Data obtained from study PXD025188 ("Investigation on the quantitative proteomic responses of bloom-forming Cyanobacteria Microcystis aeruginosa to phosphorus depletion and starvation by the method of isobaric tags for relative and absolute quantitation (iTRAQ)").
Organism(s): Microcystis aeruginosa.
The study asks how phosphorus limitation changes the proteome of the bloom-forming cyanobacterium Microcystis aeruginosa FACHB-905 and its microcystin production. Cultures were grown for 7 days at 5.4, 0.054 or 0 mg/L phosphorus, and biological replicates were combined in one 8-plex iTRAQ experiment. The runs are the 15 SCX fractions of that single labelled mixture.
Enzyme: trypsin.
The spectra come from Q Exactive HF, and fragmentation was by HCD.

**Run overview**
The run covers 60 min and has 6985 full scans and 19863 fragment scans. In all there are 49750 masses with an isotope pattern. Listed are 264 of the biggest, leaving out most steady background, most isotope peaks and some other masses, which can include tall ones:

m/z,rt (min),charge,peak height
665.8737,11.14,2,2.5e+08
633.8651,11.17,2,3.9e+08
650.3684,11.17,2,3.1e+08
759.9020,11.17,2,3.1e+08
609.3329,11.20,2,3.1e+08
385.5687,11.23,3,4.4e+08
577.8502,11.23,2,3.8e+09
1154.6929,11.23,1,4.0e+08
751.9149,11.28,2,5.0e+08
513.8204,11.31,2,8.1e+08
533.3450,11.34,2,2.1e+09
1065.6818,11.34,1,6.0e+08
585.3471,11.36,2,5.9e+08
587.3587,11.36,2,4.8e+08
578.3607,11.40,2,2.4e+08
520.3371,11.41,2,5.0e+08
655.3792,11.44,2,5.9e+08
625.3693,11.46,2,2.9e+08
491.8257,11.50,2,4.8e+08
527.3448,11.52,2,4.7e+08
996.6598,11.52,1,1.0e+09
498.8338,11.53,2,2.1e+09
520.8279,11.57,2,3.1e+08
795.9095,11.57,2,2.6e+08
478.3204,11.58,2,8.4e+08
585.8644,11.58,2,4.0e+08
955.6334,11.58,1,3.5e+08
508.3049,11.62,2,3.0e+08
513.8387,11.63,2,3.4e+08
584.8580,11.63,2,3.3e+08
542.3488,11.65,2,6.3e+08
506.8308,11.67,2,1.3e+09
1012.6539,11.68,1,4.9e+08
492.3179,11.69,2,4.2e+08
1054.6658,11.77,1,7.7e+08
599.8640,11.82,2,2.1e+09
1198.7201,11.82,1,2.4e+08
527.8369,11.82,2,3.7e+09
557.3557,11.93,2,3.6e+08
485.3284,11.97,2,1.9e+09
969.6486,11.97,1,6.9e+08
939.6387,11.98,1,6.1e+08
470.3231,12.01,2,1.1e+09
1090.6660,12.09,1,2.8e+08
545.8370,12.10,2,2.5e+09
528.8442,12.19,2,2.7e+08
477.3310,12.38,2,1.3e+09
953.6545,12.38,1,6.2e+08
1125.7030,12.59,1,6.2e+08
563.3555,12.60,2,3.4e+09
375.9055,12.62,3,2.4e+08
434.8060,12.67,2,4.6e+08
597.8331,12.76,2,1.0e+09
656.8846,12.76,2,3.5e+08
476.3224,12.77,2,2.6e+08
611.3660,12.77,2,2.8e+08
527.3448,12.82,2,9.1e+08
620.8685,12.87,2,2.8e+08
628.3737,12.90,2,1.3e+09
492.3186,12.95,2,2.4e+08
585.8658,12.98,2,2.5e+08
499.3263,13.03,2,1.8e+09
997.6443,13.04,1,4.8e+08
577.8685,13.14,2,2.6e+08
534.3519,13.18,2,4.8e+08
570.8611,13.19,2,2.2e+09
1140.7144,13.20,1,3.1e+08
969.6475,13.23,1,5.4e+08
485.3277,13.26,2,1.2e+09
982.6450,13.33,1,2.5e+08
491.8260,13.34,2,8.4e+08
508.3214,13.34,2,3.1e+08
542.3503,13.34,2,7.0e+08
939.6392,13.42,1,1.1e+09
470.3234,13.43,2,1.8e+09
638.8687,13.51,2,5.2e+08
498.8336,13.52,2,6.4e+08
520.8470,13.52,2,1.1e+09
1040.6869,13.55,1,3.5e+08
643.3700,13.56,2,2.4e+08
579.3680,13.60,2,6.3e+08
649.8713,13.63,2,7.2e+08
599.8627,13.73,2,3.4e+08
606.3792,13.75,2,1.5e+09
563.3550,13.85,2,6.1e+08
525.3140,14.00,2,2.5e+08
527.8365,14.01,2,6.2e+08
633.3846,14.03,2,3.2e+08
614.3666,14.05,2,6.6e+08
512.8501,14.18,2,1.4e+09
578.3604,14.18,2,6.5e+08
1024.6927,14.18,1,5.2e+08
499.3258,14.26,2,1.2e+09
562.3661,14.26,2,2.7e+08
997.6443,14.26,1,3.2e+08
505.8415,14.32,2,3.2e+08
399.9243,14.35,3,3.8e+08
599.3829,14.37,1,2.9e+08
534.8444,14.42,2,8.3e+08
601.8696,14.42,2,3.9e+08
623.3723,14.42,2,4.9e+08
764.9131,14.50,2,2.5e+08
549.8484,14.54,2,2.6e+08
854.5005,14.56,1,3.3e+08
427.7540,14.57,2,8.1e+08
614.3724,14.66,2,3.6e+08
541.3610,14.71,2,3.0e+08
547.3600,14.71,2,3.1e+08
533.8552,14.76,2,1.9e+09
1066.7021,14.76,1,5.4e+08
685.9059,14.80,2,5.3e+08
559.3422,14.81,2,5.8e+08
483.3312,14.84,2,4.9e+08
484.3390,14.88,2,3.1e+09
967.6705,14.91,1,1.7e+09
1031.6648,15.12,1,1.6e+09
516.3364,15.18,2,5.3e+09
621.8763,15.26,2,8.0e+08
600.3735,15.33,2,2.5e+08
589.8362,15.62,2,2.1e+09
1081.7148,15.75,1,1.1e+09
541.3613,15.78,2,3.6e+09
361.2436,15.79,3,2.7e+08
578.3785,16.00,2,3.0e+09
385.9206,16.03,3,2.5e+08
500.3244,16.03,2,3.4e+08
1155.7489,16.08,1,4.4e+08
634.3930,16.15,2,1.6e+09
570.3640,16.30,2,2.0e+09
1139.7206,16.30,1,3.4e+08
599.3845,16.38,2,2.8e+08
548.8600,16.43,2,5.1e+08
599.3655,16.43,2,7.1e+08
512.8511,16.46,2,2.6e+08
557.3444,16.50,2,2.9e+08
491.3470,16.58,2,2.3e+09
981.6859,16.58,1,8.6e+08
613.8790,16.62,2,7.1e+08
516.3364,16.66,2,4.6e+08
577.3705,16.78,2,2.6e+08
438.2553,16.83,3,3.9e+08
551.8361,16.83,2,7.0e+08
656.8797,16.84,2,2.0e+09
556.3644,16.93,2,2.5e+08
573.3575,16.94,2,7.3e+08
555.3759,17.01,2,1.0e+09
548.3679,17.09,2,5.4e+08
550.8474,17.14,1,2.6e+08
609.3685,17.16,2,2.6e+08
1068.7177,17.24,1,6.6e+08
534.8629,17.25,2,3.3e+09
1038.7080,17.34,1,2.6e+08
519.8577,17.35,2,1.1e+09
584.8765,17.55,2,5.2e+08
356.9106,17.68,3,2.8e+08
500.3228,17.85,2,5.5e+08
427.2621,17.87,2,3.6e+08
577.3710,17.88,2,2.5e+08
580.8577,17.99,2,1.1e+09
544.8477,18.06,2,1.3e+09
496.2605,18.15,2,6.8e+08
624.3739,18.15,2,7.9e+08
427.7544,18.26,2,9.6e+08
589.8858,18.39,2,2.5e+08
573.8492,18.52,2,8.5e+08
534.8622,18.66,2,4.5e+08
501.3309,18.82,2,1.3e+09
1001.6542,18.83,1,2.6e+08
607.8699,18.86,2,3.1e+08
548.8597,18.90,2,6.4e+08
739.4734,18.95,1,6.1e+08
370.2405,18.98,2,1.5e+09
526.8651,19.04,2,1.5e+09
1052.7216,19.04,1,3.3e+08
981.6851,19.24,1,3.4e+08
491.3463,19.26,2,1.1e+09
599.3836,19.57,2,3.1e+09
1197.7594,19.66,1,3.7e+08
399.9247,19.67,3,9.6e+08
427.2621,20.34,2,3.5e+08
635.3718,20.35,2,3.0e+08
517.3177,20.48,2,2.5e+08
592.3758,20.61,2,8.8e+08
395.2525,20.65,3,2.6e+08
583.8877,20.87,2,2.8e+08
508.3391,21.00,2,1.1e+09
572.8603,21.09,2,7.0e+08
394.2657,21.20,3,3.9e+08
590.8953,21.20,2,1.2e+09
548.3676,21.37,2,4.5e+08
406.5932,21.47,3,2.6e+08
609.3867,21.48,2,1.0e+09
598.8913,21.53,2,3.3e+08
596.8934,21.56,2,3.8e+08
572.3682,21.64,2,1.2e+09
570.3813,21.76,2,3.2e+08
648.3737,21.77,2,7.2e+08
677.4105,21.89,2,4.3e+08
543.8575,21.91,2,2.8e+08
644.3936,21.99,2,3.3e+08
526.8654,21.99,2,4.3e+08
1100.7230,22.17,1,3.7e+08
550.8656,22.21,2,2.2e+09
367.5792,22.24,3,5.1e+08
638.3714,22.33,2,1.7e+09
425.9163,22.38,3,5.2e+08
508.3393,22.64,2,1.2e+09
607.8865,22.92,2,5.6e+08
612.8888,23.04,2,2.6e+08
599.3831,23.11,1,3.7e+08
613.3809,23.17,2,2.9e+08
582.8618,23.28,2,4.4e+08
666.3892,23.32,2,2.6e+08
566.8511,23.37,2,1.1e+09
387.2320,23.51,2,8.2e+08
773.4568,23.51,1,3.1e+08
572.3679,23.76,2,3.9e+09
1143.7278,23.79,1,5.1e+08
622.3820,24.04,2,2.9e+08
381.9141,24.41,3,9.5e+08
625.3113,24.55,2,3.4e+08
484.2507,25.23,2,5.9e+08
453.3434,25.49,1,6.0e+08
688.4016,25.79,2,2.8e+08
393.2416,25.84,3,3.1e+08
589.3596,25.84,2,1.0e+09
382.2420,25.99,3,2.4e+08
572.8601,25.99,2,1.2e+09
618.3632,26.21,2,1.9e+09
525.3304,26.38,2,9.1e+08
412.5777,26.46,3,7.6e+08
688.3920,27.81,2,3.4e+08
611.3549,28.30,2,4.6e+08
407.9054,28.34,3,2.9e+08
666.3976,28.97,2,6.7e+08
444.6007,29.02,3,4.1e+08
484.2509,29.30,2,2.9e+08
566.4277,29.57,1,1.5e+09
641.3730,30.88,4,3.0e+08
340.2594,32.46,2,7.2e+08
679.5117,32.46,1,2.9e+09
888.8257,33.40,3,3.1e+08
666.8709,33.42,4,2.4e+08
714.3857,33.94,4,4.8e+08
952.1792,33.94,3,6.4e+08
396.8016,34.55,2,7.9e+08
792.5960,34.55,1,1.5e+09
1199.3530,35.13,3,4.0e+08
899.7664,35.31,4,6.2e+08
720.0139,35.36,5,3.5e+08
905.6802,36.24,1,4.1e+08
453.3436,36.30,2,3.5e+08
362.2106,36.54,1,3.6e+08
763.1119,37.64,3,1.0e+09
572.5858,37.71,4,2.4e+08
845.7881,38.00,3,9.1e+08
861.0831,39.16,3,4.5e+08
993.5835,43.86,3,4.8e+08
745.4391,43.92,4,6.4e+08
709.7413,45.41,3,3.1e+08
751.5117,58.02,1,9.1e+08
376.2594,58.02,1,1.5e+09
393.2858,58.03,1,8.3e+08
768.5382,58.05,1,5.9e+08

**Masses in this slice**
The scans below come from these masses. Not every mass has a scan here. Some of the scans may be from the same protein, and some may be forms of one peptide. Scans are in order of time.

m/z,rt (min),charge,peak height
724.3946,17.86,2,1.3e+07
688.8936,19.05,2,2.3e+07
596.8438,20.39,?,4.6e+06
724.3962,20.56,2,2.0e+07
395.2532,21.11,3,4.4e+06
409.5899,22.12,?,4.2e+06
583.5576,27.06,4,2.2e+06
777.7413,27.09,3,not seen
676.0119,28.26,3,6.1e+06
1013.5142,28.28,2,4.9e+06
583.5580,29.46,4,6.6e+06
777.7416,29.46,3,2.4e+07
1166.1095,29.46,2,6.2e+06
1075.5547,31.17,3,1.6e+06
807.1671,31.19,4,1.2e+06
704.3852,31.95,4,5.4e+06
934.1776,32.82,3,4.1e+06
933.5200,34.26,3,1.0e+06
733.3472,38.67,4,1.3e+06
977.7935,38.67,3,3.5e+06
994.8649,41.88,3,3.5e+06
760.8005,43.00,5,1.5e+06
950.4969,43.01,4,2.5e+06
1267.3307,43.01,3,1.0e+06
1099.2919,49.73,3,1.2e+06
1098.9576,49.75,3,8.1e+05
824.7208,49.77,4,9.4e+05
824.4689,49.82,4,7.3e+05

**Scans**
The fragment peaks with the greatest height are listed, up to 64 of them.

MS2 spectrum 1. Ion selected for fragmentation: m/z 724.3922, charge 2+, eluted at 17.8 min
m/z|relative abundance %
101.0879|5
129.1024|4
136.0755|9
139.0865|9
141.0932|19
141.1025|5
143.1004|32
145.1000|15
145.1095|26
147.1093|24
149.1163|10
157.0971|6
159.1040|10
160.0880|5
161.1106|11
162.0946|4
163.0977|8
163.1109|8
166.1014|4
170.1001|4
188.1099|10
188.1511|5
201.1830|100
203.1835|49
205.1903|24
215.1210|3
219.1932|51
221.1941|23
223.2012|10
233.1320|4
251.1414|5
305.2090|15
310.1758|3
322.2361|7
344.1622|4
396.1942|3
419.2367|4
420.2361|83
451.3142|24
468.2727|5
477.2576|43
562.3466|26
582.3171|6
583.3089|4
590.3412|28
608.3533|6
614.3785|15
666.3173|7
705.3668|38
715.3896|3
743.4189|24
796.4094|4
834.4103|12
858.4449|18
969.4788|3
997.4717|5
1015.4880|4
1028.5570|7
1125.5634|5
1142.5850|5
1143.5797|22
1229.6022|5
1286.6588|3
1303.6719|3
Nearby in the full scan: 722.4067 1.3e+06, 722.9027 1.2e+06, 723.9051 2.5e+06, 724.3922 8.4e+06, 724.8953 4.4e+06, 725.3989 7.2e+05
Ranked matches: {"[iTRAQ8plex]-DGIN[Deamidated]EYK[iTRAQ8plex]": "99%"}
Peak labels:
  451.3142 y1
  614.3785 y2
  743.4189 y3
  858.4449 y4
  1028.5570 y6
  420.2361 b1
  477.2576 b2
  590.3412 b3
  705.3668 b4
  834.4103 b5
  997.4717 b6
  562.3466 a3
  969.4788 a6
  715.3896 prec-H2O^2
  136.0755 immonium Y
  305.2090 cleaved tag

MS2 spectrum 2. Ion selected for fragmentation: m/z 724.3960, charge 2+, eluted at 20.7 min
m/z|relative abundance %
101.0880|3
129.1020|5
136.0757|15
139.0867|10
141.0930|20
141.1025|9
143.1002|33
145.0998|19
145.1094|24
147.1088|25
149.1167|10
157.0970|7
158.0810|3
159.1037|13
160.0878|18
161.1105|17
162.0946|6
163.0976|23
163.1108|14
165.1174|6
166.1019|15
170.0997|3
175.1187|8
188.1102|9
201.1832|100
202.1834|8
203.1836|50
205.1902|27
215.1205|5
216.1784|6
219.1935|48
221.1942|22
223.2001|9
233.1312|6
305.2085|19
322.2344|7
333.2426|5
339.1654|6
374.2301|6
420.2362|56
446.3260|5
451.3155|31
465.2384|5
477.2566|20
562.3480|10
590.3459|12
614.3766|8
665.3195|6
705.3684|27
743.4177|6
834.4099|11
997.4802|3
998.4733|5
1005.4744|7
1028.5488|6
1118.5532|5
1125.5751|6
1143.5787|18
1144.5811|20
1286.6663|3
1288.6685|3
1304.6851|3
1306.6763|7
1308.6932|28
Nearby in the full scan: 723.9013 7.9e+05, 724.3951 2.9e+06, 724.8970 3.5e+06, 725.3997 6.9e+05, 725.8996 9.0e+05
The same precursor as scan 1, but 3 min later. The peaks in common include scan 1's b3, b4, b5, b6, y1, y2, y3 and y6.
Ranked matches: {"[iTRAQ8plex]-DGIN[Deamidated]EYK[iTRAQ8plex]": "99%"}
Peak labels:
  451.3155 y1
  614.3766 y2
  743.4177 y3
  1028.5488 y6
  420.2362 b1
  477.2566 b2
  590.3459 b3
  705.3684 b4
  834.4099 b5
  997.4802 b6
  562.3480 a3
  136.0757 immonium Y
  305.2085 cleaved tag

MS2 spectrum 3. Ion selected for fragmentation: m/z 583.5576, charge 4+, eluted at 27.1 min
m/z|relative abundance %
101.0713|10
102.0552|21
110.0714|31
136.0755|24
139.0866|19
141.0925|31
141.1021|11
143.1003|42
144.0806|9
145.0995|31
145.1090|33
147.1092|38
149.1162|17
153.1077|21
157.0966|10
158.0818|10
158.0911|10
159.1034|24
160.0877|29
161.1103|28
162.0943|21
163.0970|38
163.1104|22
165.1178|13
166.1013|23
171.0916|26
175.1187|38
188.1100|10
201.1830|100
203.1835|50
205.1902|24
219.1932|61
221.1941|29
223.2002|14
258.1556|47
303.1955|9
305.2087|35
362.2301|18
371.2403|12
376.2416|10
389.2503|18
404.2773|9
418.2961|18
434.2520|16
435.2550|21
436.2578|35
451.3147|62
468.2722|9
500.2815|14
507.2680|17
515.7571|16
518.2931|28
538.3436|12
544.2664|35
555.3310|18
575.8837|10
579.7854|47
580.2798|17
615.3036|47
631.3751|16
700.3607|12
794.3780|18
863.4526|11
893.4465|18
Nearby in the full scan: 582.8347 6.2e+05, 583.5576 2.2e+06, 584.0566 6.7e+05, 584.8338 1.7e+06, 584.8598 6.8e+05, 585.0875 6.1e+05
Ranked matches: {"[iTRAQ8plex]-SN[Deamidated]TADVHGAALGATEIELTR": "98%"}
Peak labels:
  175.1187 y1
  389.2503 y3
  518.2931 y4
  631.3751 y5
  507.2680 b2
  794.3780 b5
  893.4465 b6
  515.7571 b7^2
  544.2664 b8^2
  579.7854 b9^2
  615.3036 b10^2
  700.3607 b12^2
  158.0911 y1-NH3
  258.1556 y2-H2O
  371.2403 y3-H2O
  500.2815 y4-H2O
  102.0552 immonium E
  110.0714 immonium H
  305.2087 cleaved tag

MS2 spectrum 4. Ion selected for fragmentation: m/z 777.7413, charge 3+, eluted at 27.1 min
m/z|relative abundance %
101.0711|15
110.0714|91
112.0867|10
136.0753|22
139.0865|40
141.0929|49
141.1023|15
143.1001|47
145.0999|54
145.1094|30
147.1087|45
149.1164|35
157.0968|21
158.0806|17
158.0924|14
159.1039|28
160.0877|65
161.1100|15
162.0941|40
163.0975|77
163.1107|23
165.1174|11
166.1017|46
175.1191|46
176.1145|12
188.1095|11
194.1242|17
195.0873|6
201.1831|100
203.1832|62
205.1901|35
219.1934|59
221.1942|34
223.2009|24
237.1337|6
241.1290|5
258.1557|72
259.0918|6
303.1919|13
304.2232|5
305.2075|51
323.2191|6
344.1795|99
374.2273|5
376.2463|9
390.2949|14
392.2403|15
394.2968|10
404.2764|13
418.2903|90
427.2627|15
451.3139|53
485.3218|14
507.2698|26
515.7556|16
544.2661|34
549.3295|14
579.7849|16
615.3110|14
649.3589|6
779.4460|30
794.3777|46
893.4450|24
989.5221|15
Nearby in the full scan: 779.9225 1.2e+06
Same neutral mass as scan 3, at another charge and at about the same time. Shared peaks include that scan's b2, b5, b6, b7^2, b8^2, b9^2 and y1.
Ranked matches: {"[iTRAQ8plex]-SN[Deamidated]TADVHGAALGATEIELTR": "98%"}
Peak labels:
  175.1191 y1
  989.5221 y9
  392.2403 b1
  507.2698 b2
  794.3777 b5
  893.4450 b6
  515.7556 b7^2
  544.2661 b8^2
  579.7849 b9^2
  158.0924 y1-NH3
  258.1557 y2-H2O
  344.1795 int(TEI)
  110.0714 immonium H
  112.0867 immonium R-NH3

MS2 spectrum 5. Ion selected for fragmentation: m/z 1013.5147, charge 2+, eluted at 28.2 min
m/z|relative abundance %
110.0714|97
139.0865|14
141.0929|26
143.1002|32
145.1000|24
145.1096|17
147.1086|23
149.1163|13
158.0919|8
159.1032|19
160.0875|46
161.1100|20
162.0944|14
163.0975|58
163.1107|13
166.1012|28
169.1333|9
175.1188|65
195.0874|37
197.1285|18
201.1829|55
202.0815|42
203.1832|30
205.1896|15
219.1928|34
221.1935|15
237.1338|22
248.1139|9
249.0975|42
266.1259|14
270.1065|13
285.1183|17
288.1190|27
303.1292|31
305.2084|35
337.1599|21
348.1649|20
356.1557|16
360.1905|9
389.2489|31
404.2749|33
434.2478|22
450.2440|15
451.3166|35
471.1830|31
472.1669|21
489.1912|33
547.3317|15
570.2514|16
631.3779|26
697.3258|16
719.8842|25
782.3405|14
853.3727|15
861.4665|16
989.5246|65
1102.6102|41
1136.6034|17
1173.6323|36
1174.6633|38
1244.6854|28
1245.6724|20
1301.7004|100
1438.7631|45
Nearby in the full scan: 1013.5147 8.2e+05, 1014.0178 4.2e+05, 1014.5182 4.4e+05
Compared with scan 3, this peptide measures about 305.19 Da lighter. The peaks in common include that scan's y1, y3 and y5. Shifted by that mass: that scan's b2 to 202.0815, b5 to 489.1912.
Ranked matches: {"SNTADVHGAALGATEIELTR": "99%"}
Peak labels:
  175.1188 y1
  389.2489 y3
  631.3779 y5
  861.4665 y7
  989.5246 y9
  1102.6102 y10
  1173.6323 y11
  1244.6854 y12
  1301.7004 y13
  1438.7631 y14
  719.8842 y14^2
  202.0815 b2
  303.1292 b3
  489.1912 b5
  782.3405 b8
  853.3727 b9
  158.0919 y1-NH3
  285.1183 b3-H2O
  356.1557 b4-H2O
  471.1830 b5-H2O
  472.1669 b5-NH3
  570.2514 b6-H2O
  195.0874 int(HG)
  237.1338 int(VH)
  266.1259 int(HGA)
  270.1065 int(TAD-H2O)
  288.1190 int(TAD)
  337.1599 int(HGAA)
  110.0714 immonium H

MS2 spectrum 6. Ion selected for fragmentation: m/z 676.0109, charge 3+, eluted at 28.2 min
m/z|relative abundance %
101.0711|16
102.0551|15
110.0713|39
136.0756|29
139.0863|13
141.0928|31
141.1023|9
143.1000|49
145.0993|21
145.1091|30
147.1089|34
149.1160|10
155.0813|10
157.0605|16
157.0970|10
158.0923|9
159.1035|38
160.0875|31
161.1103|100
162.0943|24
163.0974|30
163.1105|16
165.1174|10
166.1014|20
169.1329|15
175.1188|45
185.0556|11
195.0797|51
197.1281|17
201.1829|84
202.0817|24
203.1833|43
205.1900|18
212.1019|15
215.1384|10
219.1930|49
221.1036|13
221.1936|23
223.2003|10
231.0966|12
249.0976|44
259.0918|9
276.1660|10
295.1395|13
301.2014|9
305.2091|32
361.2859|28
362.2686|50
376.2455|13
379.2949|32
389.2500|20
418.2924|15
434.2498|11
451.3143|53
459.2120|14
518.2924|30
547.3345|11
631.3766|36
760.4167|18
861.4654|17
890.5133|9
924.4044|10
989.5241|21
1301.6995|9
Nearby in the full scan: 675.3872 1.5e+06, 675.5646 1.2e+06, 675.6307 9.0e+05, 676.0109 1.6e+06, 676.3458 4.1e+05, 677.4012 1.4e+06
Same neutral mass as scan 5, in a different charge state and at about the same time. The peaks in common include that scan's b2, y1, y3, y5, y7, y9 and y13.
Ranked matches: {"SNTADVHGAALGATEIELTR": "99%"}
Peak labels:
  175.1188 y1
  276.1660 y2
  389.2500 y3
  518.2924 y4
  631.3766 y5
  760.4167 y6
  861.4654 y7
  989.5241 y9
  1301.6995 y13
  202.0817 b2
  158.0923 y1-NH3
  185.0556 b2-NH3
  102.0551 immonium E
  110.0713 immonium H

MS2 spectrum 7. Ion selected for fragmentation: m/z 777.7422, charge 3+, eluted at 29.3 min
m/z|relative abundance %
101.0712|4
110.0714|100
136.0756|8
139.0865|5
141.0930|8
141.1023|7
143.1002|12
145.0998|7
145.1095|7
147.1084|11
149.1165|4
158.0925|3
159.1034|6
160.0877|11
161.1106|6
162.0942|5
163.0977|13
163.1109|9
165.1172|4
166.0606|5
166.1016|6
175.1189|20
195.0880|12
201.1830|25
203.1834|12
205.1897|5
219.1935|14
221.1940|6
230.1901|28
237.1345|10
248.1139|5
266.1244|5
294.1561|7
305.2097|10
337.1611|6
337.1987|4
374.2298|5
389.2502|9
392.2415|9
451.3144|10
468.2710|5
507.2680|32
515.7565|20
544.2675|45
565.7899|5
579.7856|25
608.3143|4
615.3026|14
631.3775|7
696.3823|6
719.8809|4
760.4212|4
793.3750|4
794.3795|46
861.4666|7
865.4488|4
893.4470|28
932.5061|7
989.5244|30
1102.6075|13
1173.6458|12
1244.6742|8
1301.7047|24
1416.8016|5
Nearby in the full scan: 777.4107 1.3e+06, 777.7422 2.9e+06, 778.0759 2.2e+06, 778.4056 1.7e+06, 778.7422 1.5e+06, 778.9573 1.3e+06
The same precursor as scan 4, but 2 min later. The peaks in common include that scan's b2, b5, b6, b7^2, b8^2, b9^2, y1 and y9.
Ranked matches: {"[iTRAQ8plex]-SN[Deamidated]TADVHGAALGATEIELTR": "99%"}
Peak labels:
  175.1189 y1
  389.2502 y3
  631.3775 y5
  760.4212 y6
  861.4666 y7
  932.5061 y8
  989.5244 y9
  1102.6075 y10
  1173.6458 y11
  1244.6742 y12
  1301.7047 y13
  719.8809 y14^2
  392.2415 b1
  507.2680 b2
  608.3143 b3
  794.3795 b5
  893.4470 b6
  515.7565 b7^2
  544.2675 b8^2
  579.7856 b9^2
  615.3026 b10^2
  158.0925 y1-NH3
  865.4488 a6
  195.0880 int(HG)
  237.1345 int(VH)
  266.1244 int(HGA)
  294.1561 int(VHG)
  337.1611 int(HGAA)
  110.0714 immonium H
  305.2097 cleaved tag

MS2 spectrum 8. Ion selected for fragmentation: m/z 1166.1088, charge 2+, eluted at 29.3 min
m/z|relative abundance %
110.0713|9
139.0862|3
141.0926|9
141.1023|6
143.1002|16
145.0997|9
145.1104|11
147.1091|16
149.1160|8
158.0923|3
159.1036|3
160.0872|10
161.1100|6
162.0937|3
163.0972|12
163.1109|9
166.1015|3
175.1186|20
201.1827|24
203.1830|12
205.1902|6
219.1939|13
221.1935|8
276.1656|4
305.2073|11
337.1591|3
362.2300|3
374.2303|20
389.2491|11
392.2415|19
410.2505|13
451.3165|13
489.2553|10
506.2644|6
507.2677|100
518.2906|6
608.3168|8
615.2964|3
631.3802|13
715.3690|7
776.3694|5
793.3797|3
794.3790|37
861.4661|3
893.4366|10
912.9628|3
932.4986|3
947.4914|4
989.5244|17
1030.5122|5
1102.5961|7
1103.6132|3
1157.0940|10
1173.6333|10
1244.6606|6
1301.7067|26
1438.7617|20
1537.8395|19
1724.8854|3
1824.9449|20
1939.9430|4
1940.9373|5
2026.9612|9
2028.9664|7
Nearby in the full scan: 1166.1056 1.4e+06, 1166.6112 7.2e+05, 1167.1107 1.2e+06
Same neutral mass as scan 4, at another charge, but 2 min later. Shared peaks include that scan's b1, b2, b5, b6, y1 and y9.
Ranked matches: {"[iTRAQ8plex]-SN[Deamidated]TADVHGAALGATEIELTR": "99%"}
Peak labels:
  175.1186 y1
  276.1656 y2
  389.2491 y3
  518.2906 y4
  631.3802 y5
  861.4661 y7
  932.4986 y8
  989.5244 y9
  1102.5961 y10
  1173.6333 y11
  1244.6606 y12
  1301.7067 y13
  1438.7617 y14
  1537.8395 y15
  1824.9449 y18
  912.9628 y18^2
  1939.9430 y19
  392.2415 b1
  507.2677 b2
  608.3168 b3
  794.3790 b5
  893.4366 b6
  1030.5122 b7
  615.2964 b10^2
  158.0923 y1-NH3
  489.2553 b2-H2O
  776.3694 b5-H2O
  1157.0940 prec-H2O^2
  337.1591 int(HGAA)
  110.0713 immonium H
  1940.9373 y19 M+1

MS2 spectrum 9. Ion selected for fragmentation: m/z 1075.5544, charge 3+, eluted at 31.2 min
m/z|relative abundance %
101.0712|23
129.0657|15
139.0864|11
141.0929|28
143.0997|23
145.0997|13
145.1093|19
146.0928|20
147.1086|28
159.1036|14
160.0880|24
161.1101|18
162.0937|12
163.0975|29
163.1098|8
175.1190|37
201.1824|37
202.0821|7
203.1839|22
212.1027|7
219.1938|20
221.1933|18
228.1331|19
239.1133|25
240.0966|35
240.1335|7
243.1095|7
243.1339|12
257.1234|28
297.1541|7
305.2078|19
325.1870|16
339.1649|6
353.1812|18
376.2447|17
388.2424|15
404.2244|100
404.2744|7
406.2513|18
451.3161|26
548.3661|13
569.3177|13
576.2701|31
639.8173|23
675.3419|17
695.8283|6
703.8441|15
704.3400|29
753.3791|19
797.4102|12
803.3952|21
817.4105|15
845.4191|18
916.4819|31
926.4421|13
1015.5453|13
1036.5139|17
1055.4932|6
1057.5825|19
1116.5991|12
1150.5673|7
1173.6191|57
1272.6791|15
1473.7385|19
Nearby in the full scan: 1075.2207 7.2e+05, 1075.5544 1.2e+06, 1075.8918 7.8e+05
Ranked matches: {"[iTRAQ8plex]-QQIESYNQEVQVSNVGTVLQVGDGTAR via the M+1 peak": "75%", "[iTRAQ8plex]-QQIESYN[Deamidated]QEVQVSNVGTVLQVGDGTAR": "5%"}
The extra dalton could be deamidation or an isotope peak.
Peak labels for the leading candidate:
  175.1190 y1
  404.2244 y4
  576.2701 y6
  675.3419 y7
  803.3952 y8
  916.4819 y9
  1015.5453 y10
  1116.5991 y11
  1173.6191 y12
  1272.6791 y13
  1473.7385 y15
  1036.5139 b6-NH3
  1150.5673 b7-NH3
  101.0712 immonium Q

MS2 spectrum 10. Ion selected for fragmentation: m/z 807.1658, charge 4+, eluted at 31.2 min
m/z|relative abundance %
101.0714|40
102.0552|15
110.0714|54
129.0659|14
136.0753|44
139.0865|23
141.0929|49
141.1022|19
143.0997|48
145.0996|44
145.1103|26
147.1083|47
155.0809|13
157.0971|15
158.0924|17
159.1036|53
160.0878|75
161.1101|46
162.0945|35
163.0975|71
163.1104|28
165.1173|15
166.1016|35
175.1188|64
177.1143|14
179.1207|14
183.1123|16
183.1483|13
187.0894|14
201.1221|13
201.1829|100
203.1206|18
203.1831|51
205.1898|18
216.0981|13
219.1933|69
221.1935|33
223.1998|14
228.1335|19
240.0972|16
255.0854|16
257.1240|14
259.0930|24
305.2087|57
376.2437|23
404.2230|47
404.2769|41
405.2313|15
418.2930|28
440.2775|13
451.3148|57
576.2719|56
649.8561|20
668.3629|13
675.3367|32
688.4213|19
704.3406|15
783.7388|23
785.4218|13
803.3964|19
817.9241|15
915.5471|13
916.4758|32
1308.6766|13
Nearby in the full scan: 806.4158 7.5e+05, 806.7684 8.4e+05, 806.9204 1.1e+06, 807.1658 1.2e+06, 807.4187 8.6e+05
Ranked matches: {"[iTRAQ8plex]-QQIESYNQEVQVSNVGTVLQVGDGTAR via the M+2 peak": "25%", "[iTRAQ8plex]-QQIESYNQEVQVSN[Deamidated]VGTVLQVGDGTAR via the M+1 peak": "10%", "[iTRAQ8plex]-QQIESYN[Deamidated]QEVQVSNVGTVLQVGDGTAR via the M+1 peak": "10%"}
The extra dalton could be deamidation or an isotope peak.
Peak labels for the leading candidate:
  175.1188 y1
  404.2230 y4
  576.2719 y6
  675.3367 y7
  803.3964 y8
  916.4758 y9
  158.0924 y1-NH3
  101.0714 immonium Q
  102.0552 immonium E
  136.0753 immonium Y
  305.2087 cleaved tag

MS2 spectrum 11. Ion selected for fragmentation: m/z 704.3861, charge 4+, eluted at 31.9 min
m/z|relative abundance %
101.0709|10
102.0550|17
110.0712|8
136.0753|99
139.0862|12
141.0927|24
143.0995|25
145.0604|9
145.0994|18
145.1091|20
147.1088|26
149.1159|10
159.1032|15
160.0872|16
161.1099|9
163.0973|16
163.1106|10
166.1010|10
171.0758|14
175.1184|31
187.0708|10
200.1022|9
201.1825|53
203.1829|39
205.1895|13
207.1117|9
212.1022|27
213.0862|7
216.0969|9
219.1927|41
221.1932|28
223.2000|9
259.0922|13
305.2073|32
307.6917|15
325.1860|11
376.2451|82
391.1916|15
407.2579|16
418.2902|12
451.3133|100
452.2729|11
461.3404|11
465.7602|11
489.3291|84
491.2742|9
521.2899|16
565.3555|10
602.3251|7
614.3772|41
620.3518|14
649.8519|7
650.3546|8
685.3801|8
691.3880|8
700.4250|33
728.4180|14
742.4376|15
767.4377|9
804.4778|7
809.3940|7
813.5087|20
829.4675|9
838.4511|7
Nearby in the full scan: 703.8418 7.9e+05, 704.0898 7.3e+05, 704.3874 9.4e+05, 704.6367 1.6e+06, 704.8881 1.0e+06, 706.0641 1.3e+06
Ranked matches: {"[iTRAQ8plex]-AIPNLLVM[Oxidation]RPGDGTETSGAYK[iTRAQ8plex]": "75%", "[iTRAQ8plex]-AIPNLLVMRP[Oxidation]GDGTETSGAYK[iTRAQ8plex]": "15%"}
The site of the modification is ambiguous.
Peak labels for the leading candidate:
  451.3133 y1
  614.3772 y2
  307.6917 y2^2
  742.4376 y4
  829.4675 y5
  465.7602 y6^2
  376.2451 b1
  489.3291 b2
  700.4250 b4
  813.5087 b5
  461.3404 a2
  145.0604 int(SG)
  212.1022 int(PN)
  216.0969 int(SGA)
  325.1860 int(IPN)
  102.0550 immonium E
  136.0753 immonium Y

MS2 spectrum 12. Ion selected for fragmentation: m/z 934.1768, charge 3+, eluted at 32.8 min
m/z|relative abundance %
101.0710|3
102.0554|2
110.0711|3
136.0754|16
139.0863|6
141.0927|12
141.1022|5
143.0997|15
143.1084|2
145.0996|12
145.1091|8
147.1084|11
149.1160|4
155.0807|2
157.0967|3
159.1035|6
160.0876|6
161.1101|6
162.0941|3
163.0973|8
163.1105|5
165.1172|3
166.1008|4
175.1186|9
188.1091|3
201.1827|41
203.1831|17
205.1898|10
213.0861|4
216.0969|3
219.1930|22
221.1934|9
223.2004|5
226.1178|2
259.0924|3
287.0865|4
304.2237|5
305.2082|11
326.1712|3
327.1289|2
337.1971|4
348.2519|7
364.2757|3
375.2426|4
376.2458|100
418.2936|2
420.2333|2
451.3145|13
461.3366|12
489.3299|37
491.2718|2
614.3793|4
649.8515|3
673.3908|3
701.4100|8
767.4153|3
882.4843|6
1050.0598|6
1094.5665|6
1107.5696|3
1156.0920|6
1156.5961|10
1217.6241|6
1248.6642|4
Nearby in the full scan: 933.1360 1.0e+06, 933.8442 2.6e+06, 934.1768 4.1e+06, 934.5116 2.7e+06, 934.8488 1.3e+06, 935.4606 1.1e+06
Ranked matches: {"[iTRAQ8plex]-AIPN[Deamidated]LLVMRPGDGTETSGAYK[iTRAQ8plex] via the M+1 peak": "50%"}
Peak labels:
  451.3145 y1
  614.3793 y2
  1217.6241 y9
  1050.0598 y17^2
  1107.5696 y18^2
  1156.0920 y19^2
  376.2458 b1
  489.3299 b2
  701.4100 b4
  348.2519 a1
  461.3366 a2
  216.0969 int(SGA)
  326.1712 int(IPN[Deamidated])
  327.1289 int(PGDG)
  102.0554 immonium E
  136.0754 immonium Y
  305.2082 cleaved tag
  1156.5961 y19^2 M+1

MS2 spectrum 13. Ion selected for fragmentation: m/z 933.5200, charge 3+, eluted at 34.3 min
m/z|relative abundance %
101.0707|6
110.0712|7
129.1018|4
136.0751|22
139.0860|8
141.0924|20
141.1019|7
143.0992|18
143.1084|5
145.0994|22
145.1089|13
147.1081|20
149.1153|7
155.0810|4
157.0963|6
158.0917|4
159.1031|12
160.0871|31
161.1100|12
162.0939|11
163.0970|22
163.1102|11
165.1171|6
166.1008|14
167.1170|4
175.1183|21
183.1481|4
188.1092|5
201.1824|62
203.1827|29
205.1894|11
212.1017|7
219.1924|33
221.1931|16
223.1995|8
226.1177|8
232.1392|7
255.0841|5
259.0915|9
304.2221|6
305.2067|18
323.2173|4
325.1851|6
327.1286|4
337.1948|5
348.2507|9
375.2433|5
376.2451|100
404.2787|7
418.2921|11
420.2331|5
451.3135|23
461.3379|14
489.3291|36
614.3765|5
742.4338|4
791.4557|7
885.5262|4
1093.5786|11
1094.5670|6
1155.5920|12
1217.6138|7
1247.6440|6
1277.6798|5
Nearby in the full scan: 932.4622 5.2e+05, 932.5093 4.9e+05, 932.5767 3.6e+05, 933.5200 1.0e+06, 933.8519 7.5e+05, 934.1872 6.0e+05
Ranked matches: {"[iTRAQ8plex]-AIPNLLVMRPGDGTETSGAYK[iTRAQ8plex]": "90%"}
Peak labels:
  451.3135 y1
  614.3765 y2
  742.4338 y4
  1217.6138 y9
  1155.5920 y19^2
  376.2451 b1
  489.3291 b2
  791.4557 b12^2
  348.2507 a1
  461.3379 a2
  325.1851 int(IPN)
  327.1286 int(PGDG)
  136.0751 immonium Y

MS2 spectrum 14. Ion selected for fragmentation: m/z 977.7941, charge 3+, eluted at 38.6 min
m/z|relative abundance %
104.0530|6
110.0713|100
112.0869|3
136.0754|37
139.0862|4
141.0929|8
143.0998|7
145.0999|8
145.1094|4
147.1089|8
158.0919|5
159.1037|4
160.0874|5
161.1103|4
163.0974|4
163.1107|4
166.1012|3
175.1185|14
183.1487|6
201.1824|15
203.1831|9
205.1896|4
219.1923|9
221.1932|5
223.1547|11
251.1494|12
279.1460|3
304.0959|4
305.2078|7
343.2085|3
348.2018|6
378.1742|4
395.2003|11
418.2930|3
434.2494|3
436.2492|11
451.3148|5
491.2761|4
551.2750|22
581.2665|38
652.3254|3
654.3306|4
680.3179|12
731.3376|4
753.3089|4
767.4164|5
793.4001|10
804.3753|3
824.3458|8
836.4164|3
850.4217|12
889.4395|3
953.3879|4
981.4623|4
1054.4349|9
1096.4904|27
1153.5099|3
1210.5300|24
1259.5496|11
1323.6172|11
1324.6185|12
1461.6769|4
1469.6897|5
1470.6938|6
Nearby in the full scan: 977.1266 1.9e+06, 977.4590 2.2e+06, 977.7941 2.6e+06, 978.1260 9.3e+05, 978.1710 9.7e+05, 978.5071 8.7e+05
Ranked matches: {"[iTRAQ8plex]-MDELGMDYPLHLGVTEAGDGEYGR via the M+2 peak": "99%"}
Peak labels:
  175.1185 y1
  395.2003 y3
  581.2665 y5
  753.3089 y7
  824.3458 y8
  953.3879 y9
  1054.4349 y10
  1153.5099 y11
  1210.5300 y12
  1323.6172 y13
  436.2492 b1
  551.2750 b2
  680.3179 b3
  793.4001 b4
  850.4217 b5
  981.4623 b6
  1096.4904 b7
  1259.5496 b8
  1469.6897 b10
  158.0919 y1-NH3
  378.1742 y3-NH3
  652.3254 a3
  223.1547 int(LH-CO)
  251.1494 int(LH)
  304.0959 int(GMD)
  348.2018 int(PLH)
  104.0530 immonium M
  110.0713 immonium H
  112.0869 immonium R-NH3
  136.0754 immonium Y
  305.2078 cleaved tag
  1324.6185 y13 M+1
  1470.6938 b10 M+1

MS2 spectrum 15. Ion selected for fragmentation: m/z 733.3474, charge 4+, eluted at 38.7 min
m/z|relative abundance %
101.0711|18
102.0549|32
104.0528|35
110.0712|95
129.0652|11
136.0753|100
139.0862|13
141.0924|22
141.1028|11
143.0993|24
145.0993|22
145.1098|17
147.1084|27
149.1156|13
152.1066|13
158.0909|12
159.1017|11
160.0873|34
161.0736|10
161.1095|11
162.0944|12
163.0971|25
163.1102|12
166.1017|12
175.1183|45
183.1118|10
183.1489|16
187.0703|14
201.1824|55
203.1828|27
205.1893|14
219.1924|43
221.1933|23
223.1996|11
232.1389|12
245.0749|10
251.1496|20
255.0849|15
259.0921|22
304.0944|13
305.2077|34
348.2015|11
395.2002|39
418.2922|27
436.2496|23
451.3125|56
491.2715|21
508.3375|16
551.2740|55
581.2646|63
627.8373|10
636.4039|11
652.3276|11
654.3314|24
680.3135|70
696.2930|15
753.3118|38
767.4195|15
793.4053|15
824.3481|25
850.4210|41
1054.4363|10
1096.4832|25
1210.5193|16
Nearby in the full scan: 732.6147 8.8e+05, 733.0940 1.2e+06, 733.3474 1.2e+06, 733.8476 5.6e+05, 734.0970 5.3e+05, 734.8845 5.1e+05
Ranked matches: {"[iTRAQ8plex]-MDELGMDYPLHLGVTEAGDGEYGR via the M+1 peak": "99%"}
Peak labels:
  175.1183 y1
  232.1389 y2
  395.2002 y3
  581.2646 y5
  696.2930 y6
  753.3118 y7
  824.3481 y8
  1054.4363 y10
  1210.5193 y12
  436.2496 b1
  551.2740 b2
  680.3135 b3
  793.4053 b4
  850.4210 b5
  1096.4832 b7
  158.0909 y1-NH3
  652.3276 a3
  101.0711 int(AG-CO)
  129.0652 int(AG)
  187.0703 int(GE)
  245.0749 int(DE)
  251.1496 int(LH)
  304.0944 int(GMD)
  348.2015 int(PLH)
  102.0549 immonium E
  104.0528 immonium M
  110.0712 immonium H
  136.0753 immonium Y
  305.2077 cleaved tag

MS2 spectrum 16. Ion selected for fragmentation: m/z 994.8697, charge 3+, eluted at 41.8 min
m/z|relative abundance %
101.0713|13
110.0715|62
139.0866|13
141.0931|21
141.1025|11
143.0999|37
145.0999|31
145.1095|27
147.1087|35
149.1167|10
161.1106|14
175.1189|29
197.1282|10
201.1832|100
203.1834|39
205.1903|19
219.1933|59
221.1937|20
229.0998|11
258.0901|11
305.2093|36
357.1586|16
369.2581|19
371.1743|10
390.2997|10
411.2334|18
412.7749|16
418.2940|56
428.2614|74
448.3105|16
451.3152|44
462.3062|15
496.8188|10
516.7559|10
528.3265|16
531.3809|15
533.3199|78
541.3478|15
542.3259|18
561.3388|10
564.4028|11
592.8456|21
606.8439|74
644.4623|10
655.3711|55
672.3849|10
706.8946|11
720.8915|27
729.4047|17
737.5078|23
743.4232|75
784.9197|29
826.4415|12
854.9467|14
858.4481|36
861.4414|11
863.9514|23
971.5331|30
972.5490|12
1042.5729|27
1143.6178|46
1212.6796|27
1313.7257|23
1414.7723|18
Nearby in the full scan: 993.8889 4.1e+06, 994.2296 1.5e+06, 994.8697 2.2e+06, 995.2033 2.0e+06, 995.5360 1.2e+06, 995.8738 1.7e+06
Ranked matches: {"[iTRAQ8plex]-K[iTRAQ8plex]SVC[Carbamidomethyl]EPMQTGITAIDAMIPVGR": "99%"}
Peak labels:
  175.1189 y1
  428.2614 y4
  541.3478 y5
  672.3849 y6
  743.4232 y7
  858.4481 y8
  971.5331 y9
  1042.5729 y10
  1143.6178 y11
  1313.7257 y13
  1414.7723 y14
  737.5078 b1
  369.2581 b1^2
  412.7749 b2^2
  462.3062 b3^2
  542.3259 b4^2
  1212.6796 b5
  606.8439 b5^2
  655.3711 b6^2
  720.8915 b7^2
  784.9197 b8^2
  863.9514 b10^2
  411.2334 y4-NH3
  533.3199 b4-H2O^2
  826.4415 b9-H2O^2
  854.9467 b10-H2O^2
  197.1282 int(PV)
  229.0998 int(PM)
  357.1586 int(PMQ)
  101.0713 immonium Q
  305.2093 cleaved tag

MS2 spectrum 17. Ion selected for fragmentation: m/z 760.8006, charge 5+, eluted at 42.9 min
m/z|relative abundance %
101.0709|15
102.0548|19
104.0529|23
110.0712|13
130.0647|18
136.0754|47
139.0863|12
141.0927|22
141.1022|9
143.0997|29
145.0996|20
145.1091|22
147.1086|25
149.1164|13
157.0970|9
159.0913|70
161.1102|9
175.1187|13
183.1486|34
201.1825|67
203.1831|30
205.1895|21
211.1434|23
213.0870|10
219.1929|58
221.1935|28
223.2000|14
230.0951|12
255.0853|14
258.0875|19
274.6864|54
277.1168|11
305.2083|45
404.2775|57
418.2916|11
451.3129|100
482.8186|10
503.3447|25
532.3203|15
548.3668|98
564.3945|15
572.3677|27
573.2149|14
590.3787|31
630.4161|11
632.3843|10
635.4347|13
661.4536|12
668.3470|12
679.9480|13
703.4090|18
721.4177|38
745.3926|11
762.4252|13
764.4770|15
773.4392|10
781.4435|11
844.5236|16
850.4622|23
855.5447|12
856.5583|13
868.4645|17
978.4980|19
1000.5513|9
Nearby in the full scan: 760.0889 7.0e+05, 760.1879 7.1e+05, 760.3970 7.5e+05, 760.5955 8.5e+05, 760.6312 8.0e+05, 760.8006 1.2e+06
Ranked matches: {"[iTRAQ8plex]-VVSMPC[Carbamidomethyl]WELFEEQSAEYK[iTRAQ8plex]ESVLPK[iTRAQ8plex] via the M+2 peak": "75%", "[iTRAQ8plex]-VVSMPC[Carbamidomethyl]WELFEEQ[Deamidated]SAEYK[iTRAQ8plex]ESVLPK[iTRAQ8plex] via the M+1 peak": "15%"}
The extra dalton could be deamidation or an isotope peak.
Peak labels for the leading candidate:
  451.3129 y1
  548.3668 y2
  274.6864 y2^2
  661.4536 y3
  404.2775 b1
  503.3447 b2
  590.3787 b3
  721.4177 b4
  978.4980 b6
  572.3677 b3-H2O
  703.4090 b4-H2O
  183.1486 int(LP-CO)
  211.1434 int(LP)
  230.0951 int(PC[Carbamidomethyl]-CO)
  258.0875 int(PC[Carbamidomethyl])
  277.1168 int(FE)
  101.0709 immonium Q
  102.0548 immonium E
  104.0529 immonium M
  136.0754 immonium Y
  159.0913 immonium W
  305.2083 cleaved tag

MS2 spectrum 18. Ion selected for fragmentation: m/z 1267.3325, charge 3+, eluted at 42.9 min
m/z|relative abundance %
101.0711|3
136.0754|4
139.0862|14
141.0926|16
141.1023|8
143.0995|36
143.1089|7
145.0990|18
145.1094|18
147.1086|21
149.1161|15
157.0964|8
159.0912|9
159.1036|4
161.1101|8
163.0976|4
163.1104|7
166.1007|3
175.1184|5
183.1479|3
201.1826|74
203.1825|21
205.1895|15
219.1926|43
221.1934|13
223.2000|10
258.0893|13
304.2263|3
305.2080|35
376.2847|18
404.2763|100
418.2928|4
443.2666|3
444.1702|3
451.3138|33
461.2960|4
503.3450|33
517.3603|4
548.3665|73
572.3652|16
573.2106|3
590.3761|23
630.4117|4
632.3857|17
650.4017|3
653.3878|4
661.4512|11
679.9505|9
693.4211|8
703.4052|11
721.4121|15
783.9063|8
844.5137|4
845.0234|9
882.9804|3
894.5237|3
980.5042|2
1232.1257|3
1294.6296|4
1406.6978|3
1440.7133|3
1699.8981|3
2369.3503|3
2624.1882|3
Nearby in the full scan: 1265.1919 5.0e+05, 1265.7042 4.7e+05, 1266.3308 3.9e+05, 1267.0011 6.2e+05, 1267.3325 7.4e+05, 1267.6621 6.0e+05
Ranked matches: {"[iTRAQ8plex]-VVSMPC[Carbamidomethyl]WELFEEQSAEYK[iTRAQ8plex]ESVLPK[iTRAQ8plex] via the M+2 peak": "85%", "[iTRAQ8plex]-VVSMPC[Carbamidomethyl]WELFEEQ[Deamidated]SAEYK[iTRAQ8plex]ESVLPK[iTRAQ8plex] via the M+1 peak": "5%"}
The extra dalton could be deamidation or an isotope peak.
Peak labels for the leading candidate:
  451.3138 y1
  548.3665 y2
  661.4512 y3
  404.2763 b1
  503.3450 b2
  590.3761 b3
  721.4121 b4
  1406.6978 b9
  572.3652 b3-H2O
  703.4052 b4-H2O
  376.2847 a1
  693.4211 a4
  573.2106 int(PC[Carbamidomethyl]WE)
  101.0711 immonium Q
  136.0754 immonium Y
  159.0912 immonium W
  305.2080 cleaved tag

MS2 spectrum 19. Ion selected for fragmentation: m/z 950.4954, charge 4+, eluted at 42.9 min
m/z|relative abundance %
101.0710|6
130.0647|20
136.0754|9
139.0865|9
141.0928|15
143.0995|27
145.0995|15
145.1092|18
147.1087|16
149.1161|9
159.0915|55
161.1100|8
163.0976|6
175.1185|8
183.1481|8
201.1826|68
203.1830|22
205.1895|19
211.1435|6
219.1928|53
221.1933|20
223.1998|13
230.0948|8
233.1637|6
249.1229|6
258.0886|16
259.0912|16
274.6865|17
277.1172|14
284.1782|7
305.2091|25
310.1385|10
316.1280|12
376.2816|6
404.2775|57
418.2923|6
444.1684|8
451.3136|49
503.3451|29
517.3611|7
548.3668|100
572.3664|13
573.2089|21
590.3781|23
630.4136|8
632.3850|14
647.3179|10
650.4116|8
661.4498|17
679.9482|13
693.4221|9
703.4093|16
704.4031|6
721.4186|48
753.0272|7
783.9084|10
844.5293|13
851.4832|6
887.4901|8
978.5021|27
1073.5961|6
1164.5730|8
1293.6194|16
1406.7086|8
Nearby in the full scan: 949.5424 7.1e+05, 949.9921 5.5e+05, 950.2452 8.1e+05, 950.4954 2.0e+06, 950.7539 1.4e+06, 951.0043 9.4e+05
Ranked matches: {"[iTRAQ8plex]-VVSMPC[Carbamidomethyl]WELFEEQSAEYK[iTRAQ8plex]ESVLPK[iTRAQ8plex] via the M+1 peak": "60%", "[iTRAQ8plex]-VVSMPC[Carbamidomethyl]WELFEEQ[Deamidated]SAEYK[iTRAQ8plex]ESVLPK[iTRAQ8plex]": "25%"}
The extra dalton could be deamidation or an isotope peak.
Peak labels for the leading candidate:
  451.3136 y1
  548.3668 y2
  274.6865 y2^2
  661.4498 y3
  404.2775 b1
  503.3451 b2
  590.3781 b3
  721.4186 b4
  978.5021 b6
  1164.5730 b7
  1293.6194 b8
  1406.7086 b9
  572.3664 b3-H2O
  703.4093 b4-H2O
  376.2816 a1
  693.4221 a4
  183.1481 int(LP-CO)
  211.1435 int(LP)
  230.0948 int(PC[Carbamidomethyl]-CO)
  249.1229 int(FE-CO)
  258.0886 int(PC[Carbamidomethyl])
  259.0912 int(EE)
  277.1172 int(FE)
  316.1280 int(WE)
  444.1684 int(PC[Carbamidomethyl]W)
  573.2089 int(PC[Carbamidomethyl]WE)
  101.0710 immonium Q
  136.0754 immonium Y
  159.0915 immonium W
  305.2091 cleaved tag

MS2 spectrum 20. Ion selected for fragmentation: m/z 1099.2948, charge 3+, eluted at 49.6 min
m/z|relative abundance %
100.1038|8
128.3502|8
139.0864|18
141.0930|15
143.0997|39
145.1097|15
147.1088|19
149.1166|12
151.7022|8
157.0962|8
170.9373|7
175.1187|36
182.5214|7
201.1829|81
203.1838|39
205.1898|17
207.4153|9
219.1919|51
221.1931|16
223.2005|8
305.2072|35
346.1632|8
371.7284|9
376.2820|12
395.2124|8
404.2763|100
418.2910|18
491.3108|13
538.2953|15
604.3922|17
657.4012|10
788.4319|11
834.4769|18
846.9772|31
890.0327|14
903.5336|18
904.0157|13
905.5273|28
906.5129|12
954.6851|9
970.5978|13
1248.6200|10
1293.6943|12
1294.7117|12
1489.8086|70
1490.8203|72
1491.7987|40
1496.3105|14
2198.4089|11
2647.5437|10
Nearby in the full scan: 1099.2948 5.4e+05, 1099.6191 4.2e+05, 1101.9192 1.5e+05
Ranked matches: {"[iTRAQ8plex]-VSLTEAPEK[iTRAQ8plex]EIPVC[Carbamidomethyl]YSILQALGLR via the M+1 peak": "90%"}
Peak labels:
  175.1187 y1
  657.4012 y6
  970.5978 y9
  1293.6943 y11
  1489.8086 y13
  404.2763 b1
  491.3108 b2
  604.3922 b3
  834.4769 b5
  905.5273 b6
  846.9772 b10^2
  903.5336 b11^2
  376.2820 a1
  1490.8203 y13 M+1

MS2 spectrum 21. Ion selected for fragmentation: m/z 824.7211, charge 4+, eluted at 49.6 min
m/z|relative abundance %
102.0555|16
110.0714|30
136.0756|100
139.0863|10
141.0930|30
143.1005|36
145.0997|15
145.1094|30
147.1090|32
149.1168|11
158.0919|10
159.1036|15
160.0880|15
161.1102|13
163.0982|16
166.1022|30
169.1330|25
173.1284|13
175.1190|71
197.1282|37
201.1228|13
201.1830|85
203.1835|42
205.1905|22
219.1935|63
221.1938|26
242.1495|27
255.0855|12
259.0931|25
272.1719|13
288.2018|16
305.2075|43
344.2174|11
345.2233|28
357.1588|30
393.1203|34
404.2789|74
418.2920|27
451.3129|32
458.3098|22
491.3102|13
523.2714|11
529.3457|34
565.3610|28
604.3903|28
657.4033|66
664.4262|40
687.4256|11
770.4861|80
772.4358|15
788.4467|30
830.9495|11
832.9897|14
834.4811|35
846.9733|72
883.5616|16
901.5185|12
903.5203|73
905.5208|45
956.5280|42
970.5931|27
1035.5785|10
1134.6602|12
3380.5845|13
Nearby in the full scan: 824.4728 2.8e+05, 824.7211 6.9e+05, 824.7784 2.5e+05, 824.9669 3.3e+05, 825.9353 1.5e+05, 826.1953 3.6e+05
Ranked matches: {"[iTRAQ8plex]-VSLTEAPEK[iTRAQ8plex]EIPVC[Carbamidomethyl]YSILQALGLR via the M+1 peak": "99%"}
Peak labels:
  175.1190 y1
  288.2018 y2
  345.2233 y3
  458.3098 y4
  529.3457 y5
  657.4033 y6
  770.4861 y7
  883.5616 y8
  970.5931 y9
  404.2789 b1
  491.3102 b2
  604.3903 b3
  834.4811 b5
  905.5208 b6
  846.9733 b10^2
  903.5203 b11^2
  158.0919 y1-NH3
  687.4256 b4-H2O
  169.1330 int(PV-CO)
  173.1284 int(SL-CO)
  197.1282 int(PV)
  201.1228 int(SL)
  242.1495 int(LQ)
  357.1588 int(PVC[Carbamidomethyl])
  788.4467 int(PEK[iTRAQ8plex]E)
  102.0555 immonium E
  136.0756 immonium Y

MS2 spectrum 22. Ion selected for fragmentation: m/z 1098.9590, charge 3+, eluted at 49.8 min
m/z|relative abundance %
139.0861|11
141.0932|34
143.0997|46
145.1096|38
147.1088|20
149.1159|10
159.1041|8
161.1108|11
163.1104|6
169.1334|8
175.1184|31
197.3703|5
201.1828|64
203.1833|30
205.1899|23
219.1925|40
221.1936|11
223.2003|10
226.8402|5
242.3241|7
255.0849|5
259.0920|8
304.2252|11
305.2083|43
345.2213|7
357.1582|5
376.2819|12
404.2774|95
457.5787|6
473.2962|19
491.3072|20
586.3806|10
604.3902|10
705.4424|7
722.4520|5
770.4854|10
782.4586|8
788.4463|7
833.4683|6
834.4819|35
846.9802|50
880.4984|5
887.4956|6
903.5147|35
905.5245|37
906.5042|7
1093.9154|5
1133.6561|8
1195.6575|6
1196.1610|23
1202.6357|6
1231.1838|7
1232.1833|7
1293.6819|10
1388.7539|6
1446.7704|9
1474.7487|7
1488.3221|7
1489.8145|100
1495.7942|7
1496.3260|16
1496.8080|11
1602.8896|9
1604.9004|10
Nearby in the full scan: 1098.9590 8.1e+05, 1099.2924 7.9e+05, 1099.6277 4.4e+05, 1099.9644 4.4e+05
Ranked matches: {"[iTRAQ8plex]-VSLTEAPEK[iTRAQ8plex]EIPVC[Carbamidomethyl]YSILQALGLR": "99%"}
Peak labels:
  175.1184 y1
  345.2213 y3
  770.4854 y7
  1133.6561 y10
  1293.6819 y11
  1489.8145 y13
  1602.8896 y14
  1195.6575 y18^2
  1231.1838 y19^2
  404.2774 b1
  491.3072 b2
  604.3902 b3
  705.4424 b4
  834.4819 b5
  905.5245 b6
  782.4586 b9^2
  846.9802 b10^2
  903.5147 b11^2
  473.2962 b2-H2O
  586.3806 b3-H2O
  887.4956 b6-H2O
  1495.7942 b22-NH3^2
  376.2819 a1
  357.1582 int(PVC[Carbamidomethyl])
  305.2083 cleaved tag

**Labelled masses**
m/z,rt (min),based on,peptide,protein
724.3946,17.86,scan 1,[iTRAQ8plex]-DGIN[Deamidated]EYK[iTRAQ8plex],atpA
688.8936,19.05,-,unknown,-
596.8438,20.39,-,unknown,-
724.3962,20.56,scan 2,[iTRAQ8plex]-DGIN[Deamidated]EYK[iTRAQ8plex],atpA
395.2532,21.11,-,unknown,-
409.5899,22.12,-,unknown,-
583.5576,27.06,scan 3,[iTRAQ8plex]-SN[Deamidated]TADVHGAALGATEIELTR,Transketolase (B0JUD1)
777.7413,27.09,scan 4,[iTRAQ8plex]-SN[Deamidated]TADVHGAALGATEIELTR,Transketolase (B0JUD1)
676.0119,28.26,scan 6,SNTADVHGAALGATEIELTR,Transketolase (B0JUD1)
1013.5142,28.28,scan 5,SNTADVHGAALGATEIELTR,Transketolase (B0JUD1)
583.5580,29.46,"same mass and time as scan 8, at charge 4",[iTRAQ8plex]-SN[Deamidated]TADVHGAALGATEIELTR,Transketolase (B0JUD1)
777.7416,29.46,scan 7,[iTRAQ8plex]-SN[Deamidated]TADVHGAALGATEIELTR,Transketolase (B0JUD1)
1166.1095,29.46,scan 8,[iTRAQ8plex]-SN[Deamidated]TADVHGAALGATEIELTR,Transketolase (B0JUD1)
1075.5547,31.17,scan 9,[iTRAQ8plex]-QQIESYNQEVQVSNVGTVLQVGDGTAR via the M+1 peak (uncertain),"atpA, if the peptide is right"
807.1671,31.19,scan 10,[iTRAQ8plex]-QQIESYNQEVQVSNVGTVLQVGDGTAR via the M+2 peak (only a guess),"atpA, if the peptide is right"
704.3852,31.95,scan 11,[iTRAQ8plex]-AIPNLLVM[Oxidation]RPGDGTETSGAYK[iTRAQ8plex] (site uncertain),Transketolase (B0JUD1)
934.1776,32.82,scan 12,[iTRAQ8plex]-AIPN[Deamidated]LLVMRPGDGTETSGAYK[iTRAQ8plex] via the M+1 peak (uncertain),"Transketolase (B0JUD1), if the peptide is right"
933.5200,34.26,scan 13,[iTRAQ8plex]-AIPNLLVMRPGDGTETSGAYK[iTRAQ8plex],Transketolase (B0JUD1)
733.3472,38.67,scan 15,[iTRAQ8plex]-MDELGMDYPLHLGVTEAGDGEYGR via the M+1 peak,ispG
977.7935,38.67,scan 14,[iTRAQ8plex]-MDELGMDYPLHLGVTEAGDGEYGR via the M+2 peak,ispG
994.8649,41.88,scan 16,[iTRAQ8plex]-K[iTRAQ8plex]SVC[Carbamidomethyl]EPMQTGITAIDAMIPVGR,atpA
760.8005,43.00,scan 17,[iTRAQ8plex]-VVSMPC[Carbamidomethyl]WELFEEQSAEYK[iTRAQ8plex]ESVLPK[iTRAQ8plex] via the M+2 peak (uncertain),Transketolase (B0JUD1)
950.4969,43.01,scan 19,[iTRAQ8plex]-VVSMPC[Carbamidomethyl]WELFEEQSAEYK[iTRAQ8plex]ESVLPK[iTRAQ8plex] via the M+1 peak (uncertain),Transketolase (B0JUD1)
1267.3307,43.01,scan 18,[iTRAQ8plex]-VVSMPC[Carbamidomethyl]WELFEEQSAEYK[iTRAQ8plex]ESVLPK[iTRAQ8plex] via the M+2 peak,Transketolase (B0JUD1)
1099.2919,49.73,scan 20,[iTRAQ8plex]-VSLTEAPEK[iTRAQ8plex]EIPVC[Carbamidomethyl]YSILQALGLR via the M+1 peak,ispG
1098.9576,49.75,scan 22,[iTRAQ8plex]-VSLTEAPEK[iTRAQ8plex]EIPVC[Carbamidomethyl]YSILQALGLR,ispG
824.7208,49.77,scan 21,[iTRAQ8plex]-VSLTEAPEK[iTRAQ8plex]EIPVC[Carbamidomethyl]YSILQALGLR via the M+1 peak,ispG
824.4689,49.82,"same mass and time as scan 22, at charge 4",[iTRAQ8plex]-VSLTEAPEK[iTRAQ8plex]EIPVC[Carbamidomethyl]YSILQALGLR,ispG

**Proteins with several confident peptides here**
- Scans 1, 2 and 16: 2 peptides of ATP synthase subunit alpha (atpA, B0JWV1). These scans cover residues 141-162 and 492-498 of its 502 residues. Scans 9 and 10 may belong here too.
- Scans 3, 4, 5, 6, 7, 8, 11, 13, 17, 18 and 19: 3 peptides of Transketolase (MAE_14970, B0JUD1). These scans cover residues 262-281, 490-510 and 584-607 of its 668 residues. Scan 12 may belong here too.
- Scans 14, 15, 20, 21 and 22: 2 peptides of 4-hydroxy-3-methylbut-2-en-1-yl diphosphate synthase (ferredoxin) (ispG, B0JJJ8). These scans cover residues 239-262 and 283-306 of its 406 residues.